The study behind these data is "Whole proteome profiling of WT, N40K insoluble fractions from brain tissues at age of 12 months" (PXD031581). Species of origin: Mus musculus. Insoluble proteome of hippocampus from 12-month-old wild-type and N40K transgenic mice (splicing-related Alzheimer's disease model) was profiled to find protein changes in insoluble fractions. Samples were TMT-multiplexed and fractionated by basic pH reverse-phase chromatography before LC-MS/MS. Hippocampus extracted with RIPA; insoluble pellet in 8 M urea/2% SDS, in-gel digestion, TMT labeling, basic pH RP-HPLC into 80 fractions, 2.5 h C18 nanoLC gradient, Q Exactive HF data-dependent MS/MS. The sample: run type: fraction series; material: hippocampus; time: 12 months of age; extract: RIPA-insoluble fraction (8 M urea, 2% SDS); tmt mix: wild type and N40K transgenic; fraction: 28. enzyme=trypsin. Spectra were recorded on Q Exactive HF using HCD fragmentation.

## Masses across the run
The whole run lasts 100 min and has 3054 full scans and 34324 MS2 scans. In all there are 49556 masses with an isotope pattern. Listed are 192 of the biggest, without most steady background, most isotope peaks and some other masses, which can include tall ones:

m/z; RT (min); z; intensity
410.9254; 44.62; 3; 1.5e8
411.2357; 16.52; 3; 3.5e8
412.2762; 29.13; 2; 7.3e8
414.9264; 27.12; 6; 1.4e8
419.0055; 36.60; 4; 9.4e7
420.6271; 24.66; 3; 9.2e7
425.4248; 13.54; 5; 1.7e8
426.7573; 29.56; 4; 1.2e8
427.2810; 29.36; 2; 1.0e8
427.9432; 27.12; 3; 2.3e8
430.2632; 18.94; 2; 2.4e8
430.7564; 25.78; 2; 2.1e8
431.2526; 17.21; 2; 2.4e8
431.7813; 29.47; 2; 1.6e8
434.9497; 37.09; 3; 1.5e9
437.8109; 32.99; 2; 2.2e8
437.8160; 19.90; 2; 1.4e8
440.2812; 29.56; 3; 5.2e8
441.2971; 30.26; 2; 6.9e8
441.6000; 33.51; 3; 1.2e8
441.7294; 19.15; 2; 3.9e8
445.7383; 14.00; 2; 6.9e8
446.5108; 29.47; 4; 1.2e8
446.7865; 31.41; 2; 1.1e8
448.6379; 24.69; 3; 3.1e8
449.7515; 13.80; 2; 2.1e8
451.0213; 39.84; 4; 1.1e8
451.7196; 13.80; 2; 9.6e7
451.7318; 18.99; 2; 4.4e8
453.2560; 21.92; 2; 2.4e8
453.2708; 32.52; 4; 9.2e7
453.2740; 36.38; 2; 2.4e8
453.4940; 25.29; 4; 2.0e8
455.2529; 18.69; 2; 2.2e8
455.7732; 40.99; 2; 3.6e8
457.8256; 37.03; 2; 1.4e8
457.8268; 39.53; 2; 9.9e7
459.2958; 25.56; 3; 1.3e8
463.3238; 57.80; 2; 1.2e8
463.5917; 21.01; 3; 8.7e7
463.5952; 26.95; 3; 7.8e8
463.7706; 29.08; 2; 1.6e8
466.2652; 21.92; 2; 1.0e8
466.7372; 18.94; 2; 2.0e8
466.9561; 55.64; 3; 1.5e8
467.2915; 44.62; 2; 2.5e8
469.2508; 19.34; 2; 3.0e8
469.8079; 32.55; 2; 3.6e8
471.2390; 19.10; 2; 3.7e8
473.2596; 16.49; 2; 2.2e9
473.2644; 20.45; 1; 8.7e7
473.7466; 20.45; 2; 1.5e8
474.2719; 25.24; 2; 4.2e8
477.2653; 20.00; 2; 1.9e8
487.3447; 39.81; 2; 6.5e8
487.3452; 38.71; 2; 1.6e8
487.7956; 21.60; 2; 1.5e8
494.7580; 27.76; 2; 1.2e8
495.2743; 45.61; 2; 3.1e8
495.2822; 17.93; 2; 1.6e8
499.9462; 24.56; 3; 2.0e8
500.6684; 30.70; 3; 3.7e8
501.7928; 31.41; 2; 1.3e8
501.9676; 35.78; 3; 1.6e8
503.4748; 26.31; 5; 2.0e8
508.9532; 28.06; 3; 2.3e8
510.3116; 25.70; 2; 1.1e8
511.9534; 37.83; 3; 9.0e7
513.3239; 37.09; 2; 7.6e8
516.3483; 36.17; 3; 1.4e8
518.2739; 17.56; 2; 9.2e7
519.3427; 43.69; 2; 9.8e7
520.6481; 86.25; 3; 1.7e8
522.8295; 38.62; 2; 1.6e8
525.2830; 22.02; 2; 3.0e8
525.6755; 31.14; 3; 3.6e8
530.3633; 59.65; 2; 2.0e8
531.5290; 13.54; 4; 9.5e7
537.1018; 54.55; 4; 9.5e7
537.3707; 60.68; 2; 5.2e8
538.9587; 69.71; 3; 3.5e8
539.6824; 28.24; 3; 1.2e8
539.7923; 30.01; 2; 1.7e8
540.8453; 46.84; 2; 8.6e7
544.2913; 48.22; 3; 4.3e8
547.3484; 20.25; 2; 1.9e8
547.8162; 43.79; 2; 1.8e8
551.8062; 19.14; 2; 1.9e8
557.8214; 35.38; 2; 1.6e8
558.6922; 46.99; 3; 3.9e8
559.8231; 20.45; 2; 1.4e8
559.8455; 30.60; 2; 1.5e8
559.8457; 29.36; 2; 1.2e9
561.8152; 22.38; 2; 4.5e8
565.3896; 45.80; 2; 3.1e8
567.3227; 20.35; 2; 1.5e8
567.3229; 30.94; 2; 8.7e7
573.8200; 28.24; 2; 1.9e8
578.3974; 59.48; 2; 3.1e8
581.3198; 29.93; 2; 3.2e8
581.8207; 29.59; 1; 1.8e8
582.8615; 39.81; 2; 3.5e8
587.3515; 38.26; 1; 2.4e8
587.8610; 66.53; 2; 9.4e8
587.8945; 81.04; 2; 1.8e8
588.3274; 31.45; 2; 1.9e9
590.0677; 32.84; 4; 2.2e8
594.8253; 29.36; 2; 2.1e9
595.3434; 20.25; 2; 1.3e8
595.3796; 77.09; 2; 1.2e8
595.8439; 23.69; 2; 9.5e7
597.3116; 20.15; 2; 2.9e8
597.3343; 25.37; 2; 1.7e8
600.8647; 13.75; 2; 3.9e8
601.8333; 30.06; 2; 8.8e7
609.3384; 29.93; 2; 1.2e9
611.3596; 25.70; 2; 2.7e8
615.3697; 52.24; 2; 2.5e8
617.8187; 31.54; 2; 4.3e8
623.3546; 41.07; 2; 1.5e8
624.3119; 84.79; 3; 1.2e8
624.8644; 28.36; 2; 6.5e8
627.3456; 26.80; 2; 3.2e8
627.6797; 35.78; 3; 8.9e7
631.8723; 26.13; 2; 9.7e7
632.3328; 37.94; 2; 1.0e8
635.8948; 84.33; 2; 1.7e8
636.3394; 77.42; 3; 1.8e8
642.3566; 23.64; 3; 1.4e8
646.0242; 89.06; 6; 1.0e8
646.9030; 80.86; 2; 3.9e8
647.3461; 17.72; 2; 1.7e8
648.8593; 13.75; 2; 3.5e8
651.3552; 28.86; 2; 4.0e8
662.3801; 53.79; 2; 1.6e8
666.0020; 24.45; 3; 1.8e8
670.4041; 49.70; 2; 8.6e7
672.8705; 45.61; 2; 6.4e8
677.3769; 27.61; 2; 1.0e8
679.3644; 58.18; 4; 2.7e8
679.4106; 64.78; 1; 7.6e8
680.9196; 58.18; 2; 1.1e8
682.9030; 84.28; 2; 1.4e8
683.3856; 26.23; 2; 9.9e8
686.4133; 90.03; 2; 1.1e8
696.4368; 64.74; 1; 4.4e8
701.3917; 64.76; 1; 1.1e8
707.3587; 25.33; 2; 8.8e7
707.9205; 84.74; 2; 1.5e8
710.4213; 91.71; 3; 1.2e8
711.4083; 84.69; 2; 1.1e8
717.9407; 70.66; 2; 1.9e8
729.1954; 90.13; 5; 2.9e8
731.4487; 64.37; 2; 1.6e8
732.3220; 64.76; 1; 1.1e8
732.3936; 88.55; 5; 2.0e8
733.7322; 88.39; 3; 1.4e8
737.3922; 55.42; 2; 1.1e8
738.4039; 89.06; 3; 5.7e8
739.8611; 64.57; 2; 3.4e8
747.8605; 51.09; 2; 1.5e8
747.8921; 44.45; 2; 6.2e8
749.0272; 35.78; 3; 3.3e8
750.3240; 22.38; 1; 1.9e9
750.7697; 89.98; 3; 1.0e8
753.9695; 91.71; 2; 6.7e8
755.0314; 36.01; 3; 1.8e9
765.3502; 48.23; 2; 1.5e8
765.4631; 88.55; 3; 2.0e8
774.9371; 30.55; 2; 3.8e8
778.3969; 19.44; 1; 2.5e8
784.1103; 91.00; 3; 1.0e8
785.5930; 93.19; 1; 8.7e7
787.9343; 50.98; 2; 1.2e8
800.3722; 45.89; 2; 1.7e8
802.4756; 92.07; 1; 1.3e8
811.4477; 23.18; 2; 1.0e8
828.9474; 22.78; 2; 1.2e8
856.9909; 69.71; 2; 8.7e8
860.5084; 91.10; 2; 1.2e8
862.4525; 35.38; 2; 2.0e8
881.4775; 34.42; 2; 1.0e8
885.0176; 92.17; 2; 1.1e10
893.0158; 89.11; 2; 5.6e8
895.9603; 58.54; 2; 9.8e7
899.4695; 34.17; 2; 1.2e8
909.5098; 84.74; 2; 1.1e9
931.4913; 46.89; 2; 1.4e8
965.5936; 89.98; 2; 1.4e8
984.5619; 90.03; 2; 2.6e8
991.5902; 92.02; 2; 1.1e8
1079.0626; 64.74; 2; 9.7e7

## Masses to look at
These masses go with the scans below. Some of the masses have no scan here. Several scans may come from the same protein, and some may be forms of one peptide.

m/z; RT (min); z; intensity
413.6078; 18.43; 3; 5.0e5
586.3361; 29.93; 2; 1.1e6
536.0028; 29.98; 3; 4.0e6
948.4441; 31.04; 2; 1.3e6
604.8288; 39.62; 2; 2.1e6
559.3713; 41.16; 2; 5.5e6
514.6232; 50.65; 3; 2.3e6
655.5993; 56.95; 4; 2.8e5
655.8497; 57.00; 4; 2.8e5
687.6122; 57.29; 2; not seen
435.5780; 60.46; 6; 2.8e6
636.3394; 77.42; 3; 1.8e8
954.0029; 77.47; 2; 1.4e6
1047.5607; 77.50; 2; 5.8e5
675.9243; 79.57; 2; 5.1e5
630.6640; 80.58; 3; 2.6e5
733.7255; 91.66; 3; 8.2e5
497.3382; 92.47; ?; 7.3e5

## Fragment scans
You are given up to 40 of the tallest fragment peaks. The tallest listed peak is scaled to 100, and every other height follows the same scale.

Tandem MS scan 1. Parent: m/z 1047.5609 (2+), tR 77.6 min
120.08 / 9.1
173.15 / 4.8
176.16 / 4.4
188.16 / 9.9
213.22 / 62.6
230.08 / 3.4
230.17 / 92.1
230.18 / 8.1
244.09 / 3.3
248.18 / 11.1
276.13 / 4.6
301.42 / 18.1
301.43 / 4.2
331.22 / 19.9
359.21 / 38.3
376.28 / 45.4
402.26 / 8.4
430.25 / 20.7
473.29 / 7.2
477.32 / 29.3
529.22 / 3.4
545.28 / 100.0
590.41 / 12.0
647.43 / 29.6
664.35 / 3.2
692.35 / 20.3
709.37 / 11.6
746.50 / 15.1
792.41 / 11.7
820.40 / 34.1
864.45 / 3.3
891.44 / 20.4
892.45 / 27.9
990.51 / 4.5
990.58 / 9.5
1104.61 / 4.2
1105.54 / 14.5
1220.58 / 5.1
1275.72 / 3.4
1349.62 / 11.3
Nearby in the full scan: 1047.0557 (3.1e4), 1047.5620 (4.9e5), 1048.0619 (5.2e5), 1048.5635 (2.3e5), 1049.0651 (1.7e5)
Labelled peaks:
| m/z | ion |
|---|---|
| 376.28 | y1 |
| 477.32 | y2 |
| 590.41 | y3 |
| 647.43 | y4 |
| 746.50 | y5 |
| 1104.61 | y8 |
| 359.21 | b1 |
| 430.25 | b2 |
| 545.28 | b3 |
| 692.35 | b4 |
| 820.40 | b5 |
| 891.44 | b6 |
| 990.51 | b7 |
| 1105.54 | b8 |
| 331.22 | a1 |
| 402.26 | a2 |
| 664.35 | a4 |
| 792.41 | a5 |
| 230.08 | int DN |
| 244.09 | int NE |
| 276.13 | int FQ |
| 120.08 | immonium F |
| 230.17 | intact tag |
Match: [+229.1629]-EADFQAVDNEVGLTK[+229.1629] (99%)
From: STE20-like serine/threonine-protein kinase (Slk, O54988)

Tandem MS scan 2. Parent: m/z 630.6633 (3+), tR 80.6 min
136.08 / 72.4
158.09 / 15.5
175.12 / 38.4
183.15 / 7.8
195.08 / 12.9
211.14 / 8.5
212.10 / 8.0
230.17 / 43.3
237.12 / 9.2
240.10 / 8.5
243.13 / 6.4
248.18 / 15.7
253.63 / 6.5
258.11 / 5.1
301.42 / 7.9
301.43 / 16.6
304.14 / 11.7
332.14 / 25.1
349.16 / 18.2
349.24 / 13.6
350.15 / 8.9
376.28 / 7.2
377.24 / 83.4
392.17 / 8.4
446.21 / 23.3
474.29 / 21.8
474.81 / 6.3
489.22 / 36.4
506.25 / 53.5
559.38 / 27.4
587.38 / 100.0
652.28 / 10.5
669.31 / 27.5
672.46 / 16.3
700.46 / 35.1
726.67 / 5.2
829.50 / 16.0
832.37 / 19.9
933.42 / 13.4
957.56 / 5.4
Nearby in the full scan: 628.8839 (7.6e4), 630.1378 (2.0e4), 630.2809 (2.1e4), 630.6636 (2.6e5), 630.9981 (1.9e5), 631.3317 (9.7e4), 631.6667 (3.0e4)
Labelled peaks:
| m/z | ion |
|---|---|
| 175.12 | y1 |
| 506.25 | y4 |
| 253.63 | y4++ |
| 669.31 | y5 |
| 832.37 | y6 |
| 933.42 | y7 |
| 377.24 | b1 |
| 474.29 | b2 |
| 587.38 | b3 |
| 700.46 | b4 |
| 829.50 | b5 |
| 957.56 | b6 |
| 158.09 | y1-NH3 |
| 392.17 | y3-NH3 |
| 489.22 | y4-NH3 |
| 652.28 | y5-NH3 |
| 349.24 | a1 |
| 559.38 | a3 |
| 672.46 | a4 |
| 183.15 | int PL-CO |
| 195.08 | int PN[-17.0265] |
| 211.14 | int PL |
| 240.10 | int EQ-H2O |
| 243.13 | int IE |
| 258.11 | int EQ |
| 332.14 | int PN[-17.0265]H |
| 136.08 | immonium Y |
| 230.17 | intact tag |
Match: [+229.1629]-FPLIEQTYYPN[-17.0265]HR (75%)
From: Synapsin-2 (Syn2, Q64332), if the peptide is right

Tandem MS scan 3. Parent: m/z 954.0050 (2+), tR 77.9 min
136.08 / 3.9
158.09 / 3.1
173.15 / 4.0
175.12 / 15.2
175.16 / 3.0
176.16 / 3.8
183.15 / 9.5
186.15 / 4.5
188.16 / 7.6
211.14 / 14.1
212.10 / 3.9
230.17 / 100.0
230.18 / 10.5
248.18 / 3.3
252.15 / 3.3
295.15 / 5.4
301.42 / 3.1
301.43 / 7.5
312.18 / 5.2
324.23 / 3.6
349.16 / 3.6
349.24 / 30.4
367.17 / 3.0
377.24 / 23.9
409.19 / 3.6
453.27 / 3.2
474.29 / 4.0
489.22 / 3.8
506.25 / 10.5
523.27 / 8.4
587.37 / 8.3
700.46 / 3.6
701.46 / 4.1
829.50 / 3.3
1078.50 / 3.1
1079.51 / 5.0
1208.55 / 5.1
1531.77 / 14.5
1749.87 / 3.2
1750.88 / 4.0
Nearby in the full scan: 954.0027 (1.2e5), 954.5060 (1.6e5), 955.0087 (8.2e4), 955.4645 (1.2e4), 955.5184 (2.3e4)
Labelled peaks:
| m/z | ion |
|---|---|
| 175.12 | y1 |
| 312.18 | y2 |
| 523.27 | y4 |
| 1078.50 | y8 |
| 377.24 | b1 |
| 474.29 | b2 |
| 587.37 | b3 |
| 700.46 | b4 |
| 829.50 | b5 |
| 158.09 | y1-NH3 |
| 295.15 | y2-NH3 |
| 409.19 | y3-NH3 |
| 506.25 | y4-NH3 |
| 349.24 | a1 |
| 324.23 | int PLI |
| 349.16 | int PNH |
| 453.27 | int PLIE |
| 136.08 | immonium Y |
| 230.17 | intact tag |
Match: [+229.1629]-FPLIEQTYYPNHR (99%)
From: Synapsin-2 (Syn2, Q64332)

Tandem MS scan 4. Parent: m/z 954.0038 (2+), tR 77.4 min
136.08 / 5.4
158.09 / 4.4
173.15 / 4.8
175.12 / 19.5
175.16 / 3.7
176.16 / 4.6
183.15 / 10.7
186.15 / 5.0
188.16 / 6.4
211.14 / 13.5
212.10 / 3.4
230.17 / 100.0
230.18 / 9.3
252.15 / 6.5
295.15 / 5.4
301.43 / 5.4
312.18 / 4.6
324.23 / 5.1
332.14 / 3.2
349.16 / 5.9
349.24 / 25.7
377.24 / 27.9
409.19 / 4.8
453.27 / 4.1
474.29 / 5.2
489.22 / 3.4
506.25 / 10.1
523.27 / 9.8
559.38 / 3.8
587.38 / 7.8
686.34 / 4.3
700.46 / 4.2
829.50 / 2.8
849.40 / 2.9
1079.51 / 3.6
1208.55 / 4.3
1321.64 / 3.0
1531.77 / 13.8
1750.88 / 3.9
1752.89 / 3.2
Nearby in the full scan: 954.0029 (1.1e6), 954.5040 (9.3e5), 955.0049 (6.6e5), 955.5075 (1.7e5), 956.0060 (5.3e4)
Same precursor as scan 3. Shared peaks include that scan's b1, b2, b3, b4, b5, y1, y2 and y4.
Labelled peaks:
| m/z | ion |
|---|---|
| 175.12 | y1 |
| 312.18 | y2 |
| 523.27 | y4 |
| 686.34 | y5 |
| 849.40 | y6 |
| 377.24 | b1 |
| 474.29 | b2 |
| 587.38 | b3 |
| 700.46 | b4 |
| 829.50 | b5 |
| 158.09 | y1-NH3 |
| 295.15 | y2-NH3 |
| 409.19 | y3-NH3 |
| 506.25 | y4-NH3 |
| 349.24 | a1 |
| 559.38 | a3 |
| 324.23 | int PLI |
| 349.16 | int PNH |
| 453.27 | int PLIE |
| 136.08 | immonium Y |
| 230.17 | intact tag |
Match: [+229.1629]-FPLIEQTYYPNHR (99%)
From: Synapsin-2 (Syn2, Q64332)

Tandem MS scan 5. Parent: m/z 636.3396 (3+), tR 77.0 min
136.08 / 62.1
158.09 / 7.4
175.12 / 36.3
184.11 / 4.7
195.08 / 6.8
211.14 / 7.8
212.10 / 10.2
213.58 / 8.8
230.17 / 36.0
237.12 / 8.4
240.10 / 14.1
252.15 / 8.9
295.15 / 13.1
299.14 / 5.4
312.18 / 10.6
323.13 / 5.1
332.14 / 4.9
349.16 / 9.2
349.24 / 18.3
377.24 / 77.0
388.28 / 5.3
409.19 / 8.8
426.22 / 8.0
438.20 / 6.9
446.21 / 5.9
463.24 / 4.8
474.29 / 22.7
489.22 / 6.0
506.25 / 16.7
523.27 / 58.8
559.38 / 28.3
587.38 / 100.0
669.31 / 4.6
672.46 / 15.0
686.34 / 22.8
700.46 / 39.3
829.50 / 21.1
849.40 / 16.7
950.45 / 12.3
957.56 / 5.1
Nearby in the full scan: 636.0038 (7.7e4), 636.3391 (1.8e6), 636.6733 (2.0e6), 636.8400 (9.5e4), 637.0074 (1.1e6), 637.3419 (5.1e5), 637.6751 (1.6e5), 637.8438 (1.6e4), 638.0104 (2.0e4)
The same neutral mass as scan 3, at another charge. Shared peaks include scan 3's b1, b2, b3, b4, b5, y1, y2 and y4.
Labelled peaks:
| m/z | ion |
|---|---|
| 175.12 | y1 |
| 312.18 | y2 |
| 426.22 | y3 |
| 523.27 | y4 |
| 686.34 | y5 |
| 849.40 | y6 |
| 950.45 | y7 |
| 377.24 | b1 |
| 474.29 | b2 |
| 587.38 | b3 |
| 700.46 | b4 |
| 829.50 | b5 |
| 957.56 | b6 |
| 158.09 | y1-NH3 |
| 295.15 | y2-NH3 |
| 409.19 | y3-NH3 |
| 506.25 | y4-NH3 |
| 669.31 | y5-NH3 |
| 349.24 | a1 |
| 559.38 | a3 |
| 672.46 | a4 |
| 184.11 | int PN-CO |
| 211.14 | int PL |
| 212.10 | int PN |
| 349.16 | int PNH |
| 136.08 | immonium Y |
| 230.17 | intact tag |
Match: [+229.1629]-FPLIEQTYYPNHR (99%)
From: Synapsin-2 (Syn2, Q64332)

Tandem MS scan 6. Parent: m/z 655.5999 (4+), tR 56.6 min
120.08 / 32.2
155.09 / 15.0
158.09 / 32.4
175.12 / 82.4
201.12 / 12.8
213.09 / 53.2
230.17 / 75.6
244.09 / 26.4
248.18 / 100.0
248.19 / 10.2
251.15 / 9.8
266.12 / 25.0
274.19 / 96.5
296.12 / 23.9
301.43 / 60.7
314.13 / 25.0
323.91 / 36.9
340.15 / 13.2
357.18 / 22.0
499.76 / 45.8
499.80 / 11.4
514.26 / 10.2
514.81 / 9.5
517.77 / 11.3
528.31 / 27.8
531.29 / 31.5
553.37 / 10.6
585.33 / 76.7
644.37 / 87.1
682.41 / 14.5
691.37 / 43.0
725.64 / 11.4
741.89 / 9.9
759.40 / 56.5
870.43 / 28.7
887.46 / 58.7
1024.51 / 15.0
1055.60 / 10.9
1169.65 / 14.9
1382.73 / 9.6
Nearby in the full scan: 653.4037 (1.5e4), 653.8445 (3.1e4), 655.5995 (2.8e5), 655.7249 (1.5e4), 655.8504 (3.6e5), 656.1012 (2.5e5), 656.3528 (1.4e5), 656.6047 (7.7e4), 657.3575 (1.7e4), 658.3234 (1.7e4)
Labelled peaks:
| m/z | ion |
|---|---|
| 175.12 | y1 |
| 274.19 | y2 |
| 531.29 | y4 |
| 644.37 | y5 |
| 759.40 | y6 |
| 887.46 | y7 |
| 1024.51 | y8 |
| 1055.60 | b7 |
| 528.31 | b7++ |
| 1169.65 | b8 |
| 585.33 | b8++ |
| 691.37 | b10++ |
| 741.89 | b11++ |
| 158.09 | y1-NH3 |
| 514.26 | y4-NH3 |
| 870.43 | y7-NH3 |
| 553.37 | b3-NH3 |
| 682.41 | b4-NH3 |
| 213.09 | int PD |
| 244.09 | int NE |
| 251.15 | int LH |
| 266.12 | int HQ |
| 296.12 | int PDT-H2O |
| 314.13 | int PDT |
| 357.18 | int ELN |
| 230.17 | intact tag |
Match: [+229.1629]-ARLELNENPDTLHQDIQEVR (99%)
From: Clavesin-2 (Clvs2, Q8BG92)

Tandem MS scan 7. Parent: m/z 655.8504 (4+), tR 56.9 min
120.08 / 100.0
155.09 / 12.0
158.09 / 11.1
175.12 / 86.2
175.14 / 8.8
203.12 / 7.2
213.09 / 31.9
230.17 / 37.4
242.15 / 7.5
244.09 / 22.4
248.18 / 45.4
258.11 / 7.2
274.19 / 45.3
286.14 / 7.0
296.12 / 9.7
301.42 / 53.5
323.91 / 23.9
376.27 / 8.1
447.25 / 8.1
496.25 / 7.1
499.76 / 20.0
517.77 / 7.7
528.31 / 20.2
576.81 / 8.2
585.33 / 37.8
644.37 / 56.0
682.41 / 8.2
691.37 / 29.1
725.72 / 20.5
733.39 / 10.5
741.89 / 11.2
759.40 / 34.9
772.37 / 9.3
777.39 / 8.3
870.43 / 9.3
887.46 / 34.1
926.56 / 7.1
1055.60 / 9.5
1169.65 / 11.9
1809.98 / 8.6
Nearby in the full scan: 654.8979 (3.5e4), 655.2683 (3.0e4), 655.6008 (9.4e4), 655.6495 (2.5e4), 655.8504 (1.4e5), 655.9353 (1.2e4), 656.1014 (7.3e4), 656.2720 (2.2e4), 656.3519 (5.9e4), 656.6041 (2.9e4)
Labelled peaks:
| m/z | ion |
|---|---|
| 175.12 | y1 |
| 274.19 | y2 |
| 644.37 | y5 |
| 759.40 | y6 |
| 887.46 | y7 |
| 926.56 | b6 |
| 1055.60 | b7 |
| 528.31 | b7++ |
| 1169.65 | b8 |
| 585.33 | b8++ |
| 691.37 | b10++ |
| 741.89 | b11++ |
| 158.09 | y1-NH3 |
| 870.43 | y7-NH3 |
| 682.41 | b4-NH3 |
| 576.81 | b8-NH3++ |
| 213.09 | int PD |
| 242.15 | int IQ |
| 244.09 | int NE |
| 258.11 | int QE |
| 230.17 | intact tag |
Match: [+229.1629]-ARLELNENPDTLHQDIQEVR selected as M+1 (99%)
From: Clavesin-2 (Clvs2, Q8BG92)

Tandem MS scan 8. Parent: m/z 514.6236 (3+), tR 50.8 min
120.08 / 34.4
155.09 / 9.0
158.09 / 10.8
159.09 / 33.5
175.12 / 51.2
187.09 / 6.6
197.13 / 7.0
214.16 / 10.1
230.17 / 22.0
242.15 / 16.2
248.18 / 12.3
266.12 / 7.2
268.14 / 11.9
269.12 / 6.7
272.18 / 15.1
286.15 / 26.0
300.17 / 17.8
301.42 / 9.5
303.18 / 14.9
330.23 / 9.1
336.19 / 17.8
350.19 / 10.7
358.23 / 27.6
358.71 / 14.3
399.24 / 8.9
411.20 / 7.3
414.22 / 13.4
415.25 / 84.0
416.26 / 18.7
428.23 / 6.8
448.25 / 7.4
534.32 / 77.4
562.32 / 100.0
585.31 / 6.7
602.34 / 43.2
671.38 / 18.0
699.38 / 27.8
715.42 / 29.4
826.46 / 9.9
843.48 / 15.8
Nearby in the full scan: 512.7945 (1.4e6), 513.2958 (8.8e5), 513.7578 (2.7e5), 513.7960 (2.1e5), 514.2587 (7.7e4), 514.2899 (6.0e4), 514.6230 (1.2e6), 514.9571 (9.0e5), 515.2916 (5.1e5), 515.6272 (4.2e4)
Labelled peaks:
| m/z | ion |
|---|---|
| 175.12 | y1 |
| 303.18 | y2 |
| 416.26 | y3 |
| 602.34 | y4 |
| 715.42 | y5 |
| 843.48 | y6 |
| 358.23 | b1 |
| 415.25 | b2 |
| 562.32 | b3 |
| 699.38 | b4 |
| 350.19 | b4++ |
| 414.22 | b5++ |
| 158.09 | y1-NH3 |
| 286.15 | y2-NH3 |
| 399.24 | y3-NH3 |
| 585.31 | y4-NH3 |
| 826.46 | y6-NH3 |
| 330.23 | a1 |
| 534.32 | a3 |
| 671.38 | a4 |
| 214.16 | int QL-CO |
| 242.15 | int QL |
| 266.12 | int HQ |
| 272.18 | int LW-CO |
| 300.17 | int LW |
| 428.23 | int QLW |
| 120.08 | immonium F |
| 159.09 | immonium W |
| 230.17 | intact tag |
Match: [+229.1629]-QGFHQLWLQR (99%)
From: U3 small nucleolar RNA-associated protein 4 homolog (Utp4, Q8R2N2)

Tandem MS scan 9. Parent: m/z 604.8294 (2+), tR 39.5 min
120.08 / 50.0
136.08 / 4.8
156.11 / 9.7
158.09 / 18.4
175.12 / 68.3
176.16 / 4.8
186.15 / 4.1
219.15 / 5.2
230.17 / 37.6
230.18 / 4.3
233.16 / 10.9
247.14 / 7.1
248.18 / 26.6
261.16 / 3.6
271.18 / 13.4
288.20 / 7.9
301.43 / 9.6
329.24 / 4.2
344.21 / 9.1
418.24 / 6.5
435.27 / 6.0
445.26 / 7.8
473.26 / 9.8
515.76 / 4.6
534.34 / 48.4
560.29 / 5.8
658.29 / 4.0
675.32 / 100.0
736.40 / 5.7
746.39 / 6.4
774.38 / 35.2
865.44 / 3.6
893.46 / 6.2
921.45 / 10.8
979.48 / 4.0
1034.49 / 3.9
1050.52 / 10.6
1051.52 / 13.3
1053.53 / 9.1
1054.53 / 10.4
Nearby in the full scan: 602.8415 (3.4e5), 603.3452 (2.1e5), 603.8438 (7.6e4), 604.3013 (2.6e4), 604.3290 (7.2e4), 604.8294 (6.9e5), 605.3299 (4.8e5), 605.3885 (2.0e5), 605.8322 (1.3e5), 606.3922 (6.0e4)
Labelled peaks:
| m/z | ion |
|---|---|
| 175.12 | y1 |
| 288.20 | y2 |
| 435.27 | y3 |
| 534.34 | y4 |
| 736.40 | y6 |
| 865.44 | y7 |
| 344.21 | b1 |
| 473.26 | b2 |
| 560.29 | b3 |
| 675.32 | b4 |
| 774.38 | b5 |
| 921.45 | b6 |
| 158.09 | y1-NH3 |
| 271.18 | y2-NH3 |
| 418.24 | y3-NH3 |
| 658.29 | b4-NH3 |
| 445.26 | a2 |
| 746.39 | a5 |
| 893.46 | a6 |
| 219.15 | int VF-CO |
| 233.16 | int FL-CO |
| 247.14 | int VF |
| 261.16 | int FL |
| 120.08 | immonium F |
| 230.17 | intact tag |
Match: [+229.1629]-NESDVFLR (99%)
From: U3 small nucleolar RNA-associated protein 4 homolog (Utp4, Q8R2N2)

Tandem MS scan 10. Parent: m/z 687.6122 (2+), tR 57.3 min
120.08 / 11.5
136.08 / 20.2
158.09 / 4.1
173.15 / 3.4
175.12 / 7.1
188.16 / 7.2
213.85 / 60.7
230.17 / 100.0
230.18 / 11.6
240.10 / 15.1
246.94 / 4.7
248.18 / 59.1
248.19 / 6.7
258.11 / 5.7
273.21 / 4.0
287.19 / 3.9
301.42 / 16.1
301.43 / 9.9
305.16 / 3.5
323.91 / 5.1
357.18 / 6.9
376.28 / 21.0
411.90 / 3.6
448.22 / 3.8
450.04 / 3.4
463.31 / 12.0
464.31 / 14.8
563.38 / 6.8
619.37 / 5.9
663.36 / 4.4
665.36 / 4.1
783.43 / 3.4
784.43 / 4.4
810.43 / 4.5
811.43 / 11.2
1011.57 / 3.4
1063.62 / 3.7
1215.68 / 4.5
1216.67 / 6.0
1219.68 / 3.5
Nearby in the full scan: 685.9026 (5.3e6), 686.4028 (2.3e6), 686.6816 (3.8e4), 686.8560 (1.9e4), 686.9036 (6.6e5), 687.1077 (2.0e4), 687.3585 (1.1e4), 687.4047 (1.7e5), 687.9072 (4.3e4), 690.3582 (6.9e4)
Labelled peaks: no ion series assigned
Match: no confident match

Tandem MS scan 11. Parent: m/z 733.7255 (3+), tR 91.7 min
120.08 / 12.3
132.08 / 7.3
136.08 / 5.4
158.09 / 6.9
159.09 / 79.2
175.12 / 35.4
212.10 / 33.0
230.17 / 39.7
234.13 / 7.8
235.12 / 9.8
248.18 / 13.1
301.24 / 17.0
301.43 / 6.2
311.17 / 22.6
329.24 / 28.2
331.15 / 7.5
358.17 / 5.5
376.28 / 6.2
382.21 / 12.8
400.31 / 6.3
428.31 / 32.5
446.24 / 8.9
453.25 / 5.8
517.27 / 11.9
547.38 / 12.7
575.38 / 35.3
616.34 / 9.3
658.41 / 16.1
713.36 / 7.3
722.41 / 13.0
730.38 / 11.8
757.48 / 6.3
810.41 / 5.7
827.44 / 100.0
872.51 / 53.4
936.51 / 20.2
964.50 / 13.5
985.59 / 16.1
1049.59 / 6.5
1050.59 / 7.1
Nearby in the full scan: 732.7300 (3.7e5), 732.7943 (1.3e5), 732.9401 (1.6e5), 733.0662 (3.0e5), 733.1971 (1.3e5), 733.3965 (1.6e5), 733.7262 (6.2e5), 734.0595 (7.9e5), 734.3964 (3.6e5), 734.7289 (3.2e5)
Labelled peaks:
| m/z | ion |
|---|---|
| 175.12 | y1 |
| 446.24 | y4 |
| 517.27 | y5 |
| 616.34 | y6 |
| 730.38 | y7 |
| 827.44 | y8 |
| 964.50 | y9 |
| 329.24 | b1 |
| 428.31 | b2 |
| 575.38 | b3 |
| 722.41 | b4 |
| 936.51 | b6 |
| 1049.59 | b7 |
| 158.09 | y1-NH3 |
| 358.17 | y3-NH3 |
| 713.36 | y7-NH3 |
| 810.41 | y8-NH3 |
| 658.41 | b4-CH4SO |
| 757.48 | b5-CH4SO |
| 872.51 | b6-CH4SO |
| 985.59 | b7-CH4SO |
| 301.24 | a1 |
| 400.31 | a2 |
| 547.38 | a3 |
| 212.10 | int PN |
| 235.12 | int HP |
| 311.17 | int PNV |
| 382.21 | int PNVA |
| 453.25 | int PNVAA |
| 120.08 | immonium F |
| 159.09 | immonium W |
| 230.17 | intact tag |
| 1050.59 | b7 isotope |
Match: [+229.1629]-VVFM[+15.9949]VDLWHPNVAAAER (99%)
From: Aspartate beta-hydroxylase domain-containing protein 2 (Asphd2, Q80VP9)

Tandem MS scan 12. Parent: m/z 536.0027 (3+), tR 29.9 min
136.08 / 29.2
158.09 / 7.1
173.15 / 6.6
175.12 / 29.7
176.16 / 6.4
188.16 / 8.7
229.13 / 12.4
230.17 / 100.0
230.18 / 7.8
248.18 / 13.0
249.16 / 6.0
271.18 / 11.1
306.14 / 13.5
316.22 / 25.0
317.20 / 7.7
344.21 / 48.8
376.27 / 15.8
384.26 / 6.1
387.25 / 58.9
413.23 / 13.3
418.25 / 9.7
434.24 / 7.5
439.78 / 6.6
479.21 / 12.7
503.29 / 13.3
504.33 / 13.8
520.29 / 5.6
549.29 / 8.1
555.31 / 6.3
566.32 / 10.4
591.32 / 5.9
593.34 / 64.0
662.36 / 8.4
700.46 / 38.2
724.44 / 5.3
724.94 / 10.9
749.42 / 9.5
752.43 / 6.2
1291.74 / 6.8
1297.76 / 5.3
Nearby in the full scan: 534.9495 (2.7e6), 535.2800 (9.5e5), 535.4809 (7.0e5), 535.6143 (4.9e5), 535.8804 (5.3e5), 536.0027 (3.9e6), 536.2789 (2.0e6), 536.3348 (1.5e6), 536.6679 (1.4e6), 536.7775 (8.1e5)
Labelled peaks:
| m/z | ion |
|---|---|
| 376.27 | y1 |
| 504.33 | y2 |
| 700.46 | y4 |
| 317.20 | b1 |
| 418.25 | b2 |
| 549.29 | b3 |
| 230.17 | intact tag |
Match: [+229.1629]-STMK[+229.1629]PVQK[+229.1629] (90%)
From: Endoplasmic reticulum chaperone BiP (Hspa5, P20029)

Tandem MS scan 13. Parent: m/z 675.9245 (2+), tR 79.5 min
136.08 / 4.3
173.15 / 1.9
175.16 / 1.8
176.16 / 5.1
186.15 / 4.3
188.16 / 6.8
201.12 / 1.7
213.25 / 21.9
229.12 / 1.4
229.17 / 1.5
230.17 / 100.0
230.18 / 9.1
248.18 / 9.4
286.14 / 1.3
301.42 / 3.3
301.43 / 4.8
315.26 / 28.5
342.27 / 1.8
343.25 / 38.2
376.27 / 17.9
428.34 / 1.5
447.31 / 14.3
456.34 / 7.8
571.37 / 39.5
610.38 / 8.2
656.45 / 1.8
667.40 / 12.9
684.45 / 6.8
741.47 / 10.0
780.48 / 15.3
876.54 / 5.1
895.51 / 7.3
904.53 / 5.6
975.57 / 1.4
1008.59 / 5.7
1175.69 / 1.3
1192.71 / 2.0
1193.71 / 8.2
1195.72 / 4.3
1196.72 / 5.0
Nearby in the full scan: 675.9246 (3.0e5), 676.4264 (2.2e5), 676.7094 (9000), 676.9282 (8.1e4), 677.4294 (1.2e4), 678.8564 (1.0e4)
Labelled peaks:
| m/z | ion |
|---|---|
| 376.27 | y1 |
| 447.31 | y2 |
| 610.38 | y3 |
| 667.40 | y4 |
| 780.48 | y5 |
| 895.51 | y6 |
| 1008.59 | y7 |
| 343.25 | b1 |
| 456.34 | b2 |
| 571.37 | b3 |
| 684.45 | b4 |
| 741.47 | b5 |
| 904.53 | b6 |
| 975.57 | b7 |
| 315.26 | a1 |
| 428.34 | a2 |
| 656.45 | a4 |
| 876.54 | a6 |
| 201.12 | int ID-CO |
| 229.12 | int ID |
| 286.14 | int DLG |
| 136.08 | immonium Y |
| 230.17 | intact tag |
Match: [+229.1629]-IIDLGYAK[+229.1629] (99%)
From: Inhibitor of nuclear factor kappa-B kinase subunit beta (Ikbkb, O88351) (or a close relative)

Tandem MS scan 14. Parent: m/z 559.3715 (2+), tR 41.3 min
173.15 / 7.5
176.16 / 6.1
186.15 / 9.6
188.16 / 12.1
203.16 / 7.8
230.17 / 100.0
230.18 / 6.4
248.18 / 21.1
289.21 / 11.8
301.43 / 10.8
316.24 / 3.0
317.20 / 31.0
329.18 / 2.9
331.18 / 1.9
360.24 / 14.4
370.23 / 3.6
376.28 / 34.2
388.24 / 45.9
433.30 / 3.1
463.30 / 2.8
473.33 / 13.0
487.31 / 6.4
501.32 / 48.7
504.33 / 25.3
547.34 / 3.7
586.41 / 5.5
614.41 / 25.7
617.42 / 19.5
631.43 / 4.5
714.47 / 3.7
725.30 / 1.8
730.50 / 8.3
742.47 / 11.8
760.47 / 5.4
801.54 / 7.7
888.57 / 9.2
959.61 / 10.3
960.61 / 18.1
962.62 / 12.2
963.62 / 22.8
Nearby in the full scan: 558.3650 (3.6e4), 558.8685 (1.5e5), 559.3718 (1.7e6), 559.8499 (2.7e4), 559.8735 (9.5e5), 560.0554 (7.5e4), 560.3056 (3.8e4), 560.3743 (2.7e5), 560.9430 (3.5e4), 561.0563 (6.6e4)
Labelled peaks:
| m/z | ion |
|---|---|
| 376.28 | y1 |
| 433.30 | y2 |
| 504.33 | y3 |
| 617.42 | y4 |
| 730.50 | y5 |
| 801.54 | y6 |
| 317.20 | b1 |
| 388.24 | b2 |
| 501.32 | b3 |
| 614.41 | b4 |
| 742.47 | b6 |
| 487.31 | y3-NH3 |
| 370.23 | b2-H2O |
| 289.21 | a1 |
| 360.24 | a2 |
| 473.33 | a3 |
| 586.41 | a4 |
| 714.47 | a6 |
| 230.17 | intact tag |
Match: [+229.1629]-SALLAGK[+229.1629] (50%); or [+229.1629]-ASLLAGK[+229.1629] (25%)

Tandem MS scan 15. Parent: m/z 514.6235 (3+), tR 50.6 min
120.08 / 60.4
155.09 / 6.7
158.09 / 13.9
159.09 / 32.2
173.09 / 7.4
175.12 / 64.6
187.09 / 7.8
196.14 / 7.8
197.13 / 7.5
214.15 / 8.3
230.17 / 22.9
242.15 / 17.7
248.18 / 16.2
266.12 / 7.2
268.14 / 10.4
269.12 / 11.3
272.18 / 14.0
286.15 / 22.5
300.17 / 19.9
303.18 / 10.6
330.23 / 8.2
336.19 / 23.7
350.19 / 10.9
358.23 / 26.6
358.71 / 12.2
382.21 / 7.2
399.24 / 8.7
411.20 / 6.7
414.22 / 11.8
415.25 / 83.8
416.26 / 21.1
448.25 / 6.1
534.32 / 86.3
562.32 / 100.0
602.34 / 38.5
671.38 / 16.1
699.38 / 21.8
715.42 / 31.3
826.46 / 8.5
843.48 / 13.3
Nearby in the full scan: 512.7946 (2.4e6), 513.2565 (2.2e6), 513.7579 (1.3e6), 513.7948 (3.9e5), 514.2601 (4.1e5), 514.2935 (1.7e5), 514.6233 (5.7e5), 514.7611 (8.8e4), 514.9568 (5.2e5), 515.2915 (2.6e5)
The same precursor as scan 8 and at about the same time. Shared peaks include scan 8's b4++, b5++, y1, y2, y3, y4, y5 and y6.
Labelled peaks:
| m/z | ion |
|---|---|
| 175.12 | y1 |
| 303.18 | y2 |
| 416.26 | y3 |
| 602.34 | y4 |
| 715.42 | y5 |
| 843.48 | y6 |
| 358.23 | b1 |
| 415.25 | b2 |
| 562.32 | b3 |
| 699.38 | b4 |
| 350.19 | b4++ |
| 414.22 | b5++ |
| 158.09 | y1-NH3 |
| 286.15 | y2-NH3 |
| 399.24 | y3-NH3 |
| 826.46 | y6-NH3 |
| 330.23 | a1 |
| 534.32 | a3 |
| 671.38 | a4 |
| 214.15 | int QL-CO |
| 242.15 | int QL |
| 266.12 | int HQ |
| 272.18 | int LW-CO |
| 300.17 | int LW |
| 120.08 | immonium F |
| 159.09 | immonium W |
| 230.17 | intact tag |
Match: [+229.1629]-QGFHQLWLQR (99%)
From: U3 small nucleolar RNA-associated protein 4 homolog (Utp4, Q8R2N2)

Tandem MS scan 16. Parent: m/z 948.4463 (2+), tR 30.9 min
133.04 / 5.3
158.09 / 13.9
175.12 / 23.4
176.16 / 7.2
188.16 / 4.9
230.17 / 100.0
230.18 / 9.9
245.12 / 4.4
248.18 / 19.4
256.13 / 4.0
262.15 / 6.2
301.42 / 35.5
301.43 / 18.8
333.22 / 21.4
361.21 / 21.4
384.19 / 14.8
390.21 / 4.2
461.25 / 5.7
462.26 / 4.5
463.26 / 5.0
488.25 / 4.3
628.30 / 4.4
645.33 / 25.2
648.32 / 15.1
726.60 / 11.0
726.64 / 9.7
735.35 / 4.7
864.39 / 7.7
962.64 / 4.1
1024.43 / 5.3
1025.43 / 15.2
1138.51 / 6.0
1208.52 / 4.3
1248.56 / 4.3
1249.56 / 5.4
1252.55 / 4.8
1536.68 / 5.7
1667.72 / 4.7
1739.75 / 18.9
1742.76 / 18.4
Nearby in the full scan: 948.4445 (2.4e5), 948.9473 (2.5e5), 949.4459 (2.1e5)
Labelled peaks:
| m/z | ion |
|---|---|
| 175.12 | y1 |
| 262.15 | y2 |
| 390.21 | y3 |
| 461.25 | y4 |
| 645.33 | y6 |
| 1248.56 | y11 |
| 361.21 | b1 |
| 462.26 | b2 |
| 648.32 | b4 |
| 735.35 | b5 |
| 864.39 | b6 |
| 1024.43 | b7 |
| 158.09 | y1-NH3 |
| 245.12 | y2-NH3 |
| 628.30 | y6-NH3 |
| 333.22 | a1 |
| 256.13 | int PSA |
| 384.19 | int PSAQ |
| 133.04 | immonium C(cam) |
| 230.17 | intact tag |
| 1249.56 | y11 isotope |
Match: [+229.1629]-MTGESEC[+57.0215]LNPSAQSR (99%)
From: STE20-like serine/threonine-protein kinase (Slk, O54988)

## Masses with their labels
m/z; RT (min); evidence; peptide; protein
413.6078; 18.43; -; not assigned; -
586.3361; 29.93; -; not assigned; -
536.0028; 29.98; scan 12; [+229.1629]-STMK[+229.1629]PVQK[+229.1629]; Hspa5
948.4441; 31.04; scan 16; [+229.1629]-MTGESEC[+57.0215]LNPSAQSR; Slk
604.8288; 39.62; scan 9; [+229.1629]-NESDVFLR; Utp4
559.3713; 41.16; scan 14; [+229.1629]-SALLAGK[+229.1629] (uncertain); -
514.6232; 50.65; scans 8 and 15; [+229.1629]-QGFHQLWLQR; Utp4
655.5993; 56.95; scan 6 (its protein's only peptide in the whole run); [+229.1629]-ARLELNENPDTLHQDIQEVR; Clvs2 (rests on one peptide)
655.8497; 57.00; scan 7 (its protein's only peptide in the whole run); [+229.1629]-ARLELNENPDTLHQDIQEVR selected as M+1; Clvs2 (rests on one peptide)
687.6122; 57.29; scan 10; not assigned; -
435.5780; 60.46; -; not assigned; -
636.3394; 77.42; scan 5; [+229.1629]-FPLIEQTYYPNHR; Syn2
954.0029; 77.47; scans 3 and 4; [+229.1629]-FPLIEQTYYPNHR; Syn2
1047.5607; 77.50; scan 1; [+229.1629]-EADFQAVDNEVGLTK[+229.1629]; Slk
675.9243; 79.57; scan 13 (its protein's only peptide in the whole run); [+229.1629]-IIDLGYAK[+229.1629]; Ikbkb (or a close relative) (rests on one peptide)
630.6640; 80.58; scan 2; [+229.1629]-FPLIEQTYYPN[-17.0265]HR (uncertain); Syn2, if the peptide is right
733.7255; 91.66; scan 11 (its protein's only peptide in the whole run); [+229.1629]-VVFM[+15.9949]VDLWHPNVAAAER; Asphd2 (rests on one peptide)
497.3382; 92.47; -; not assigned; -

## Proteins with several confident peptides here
- Scans 1 and 16: 2 peptides of STE20-like serine/threonine-protein kinase (Slk, O54988). These scans cover residues 506-520 and 1204-1218 of its 1233 residues.
- Scans 8, 9 and 15: 2 peptides of U3 small nucleolar RNA-associated protein 4 homolog (Utp4, Q8R2N2). These scans cover residues 570-579 and 628-635 of its 686 residues.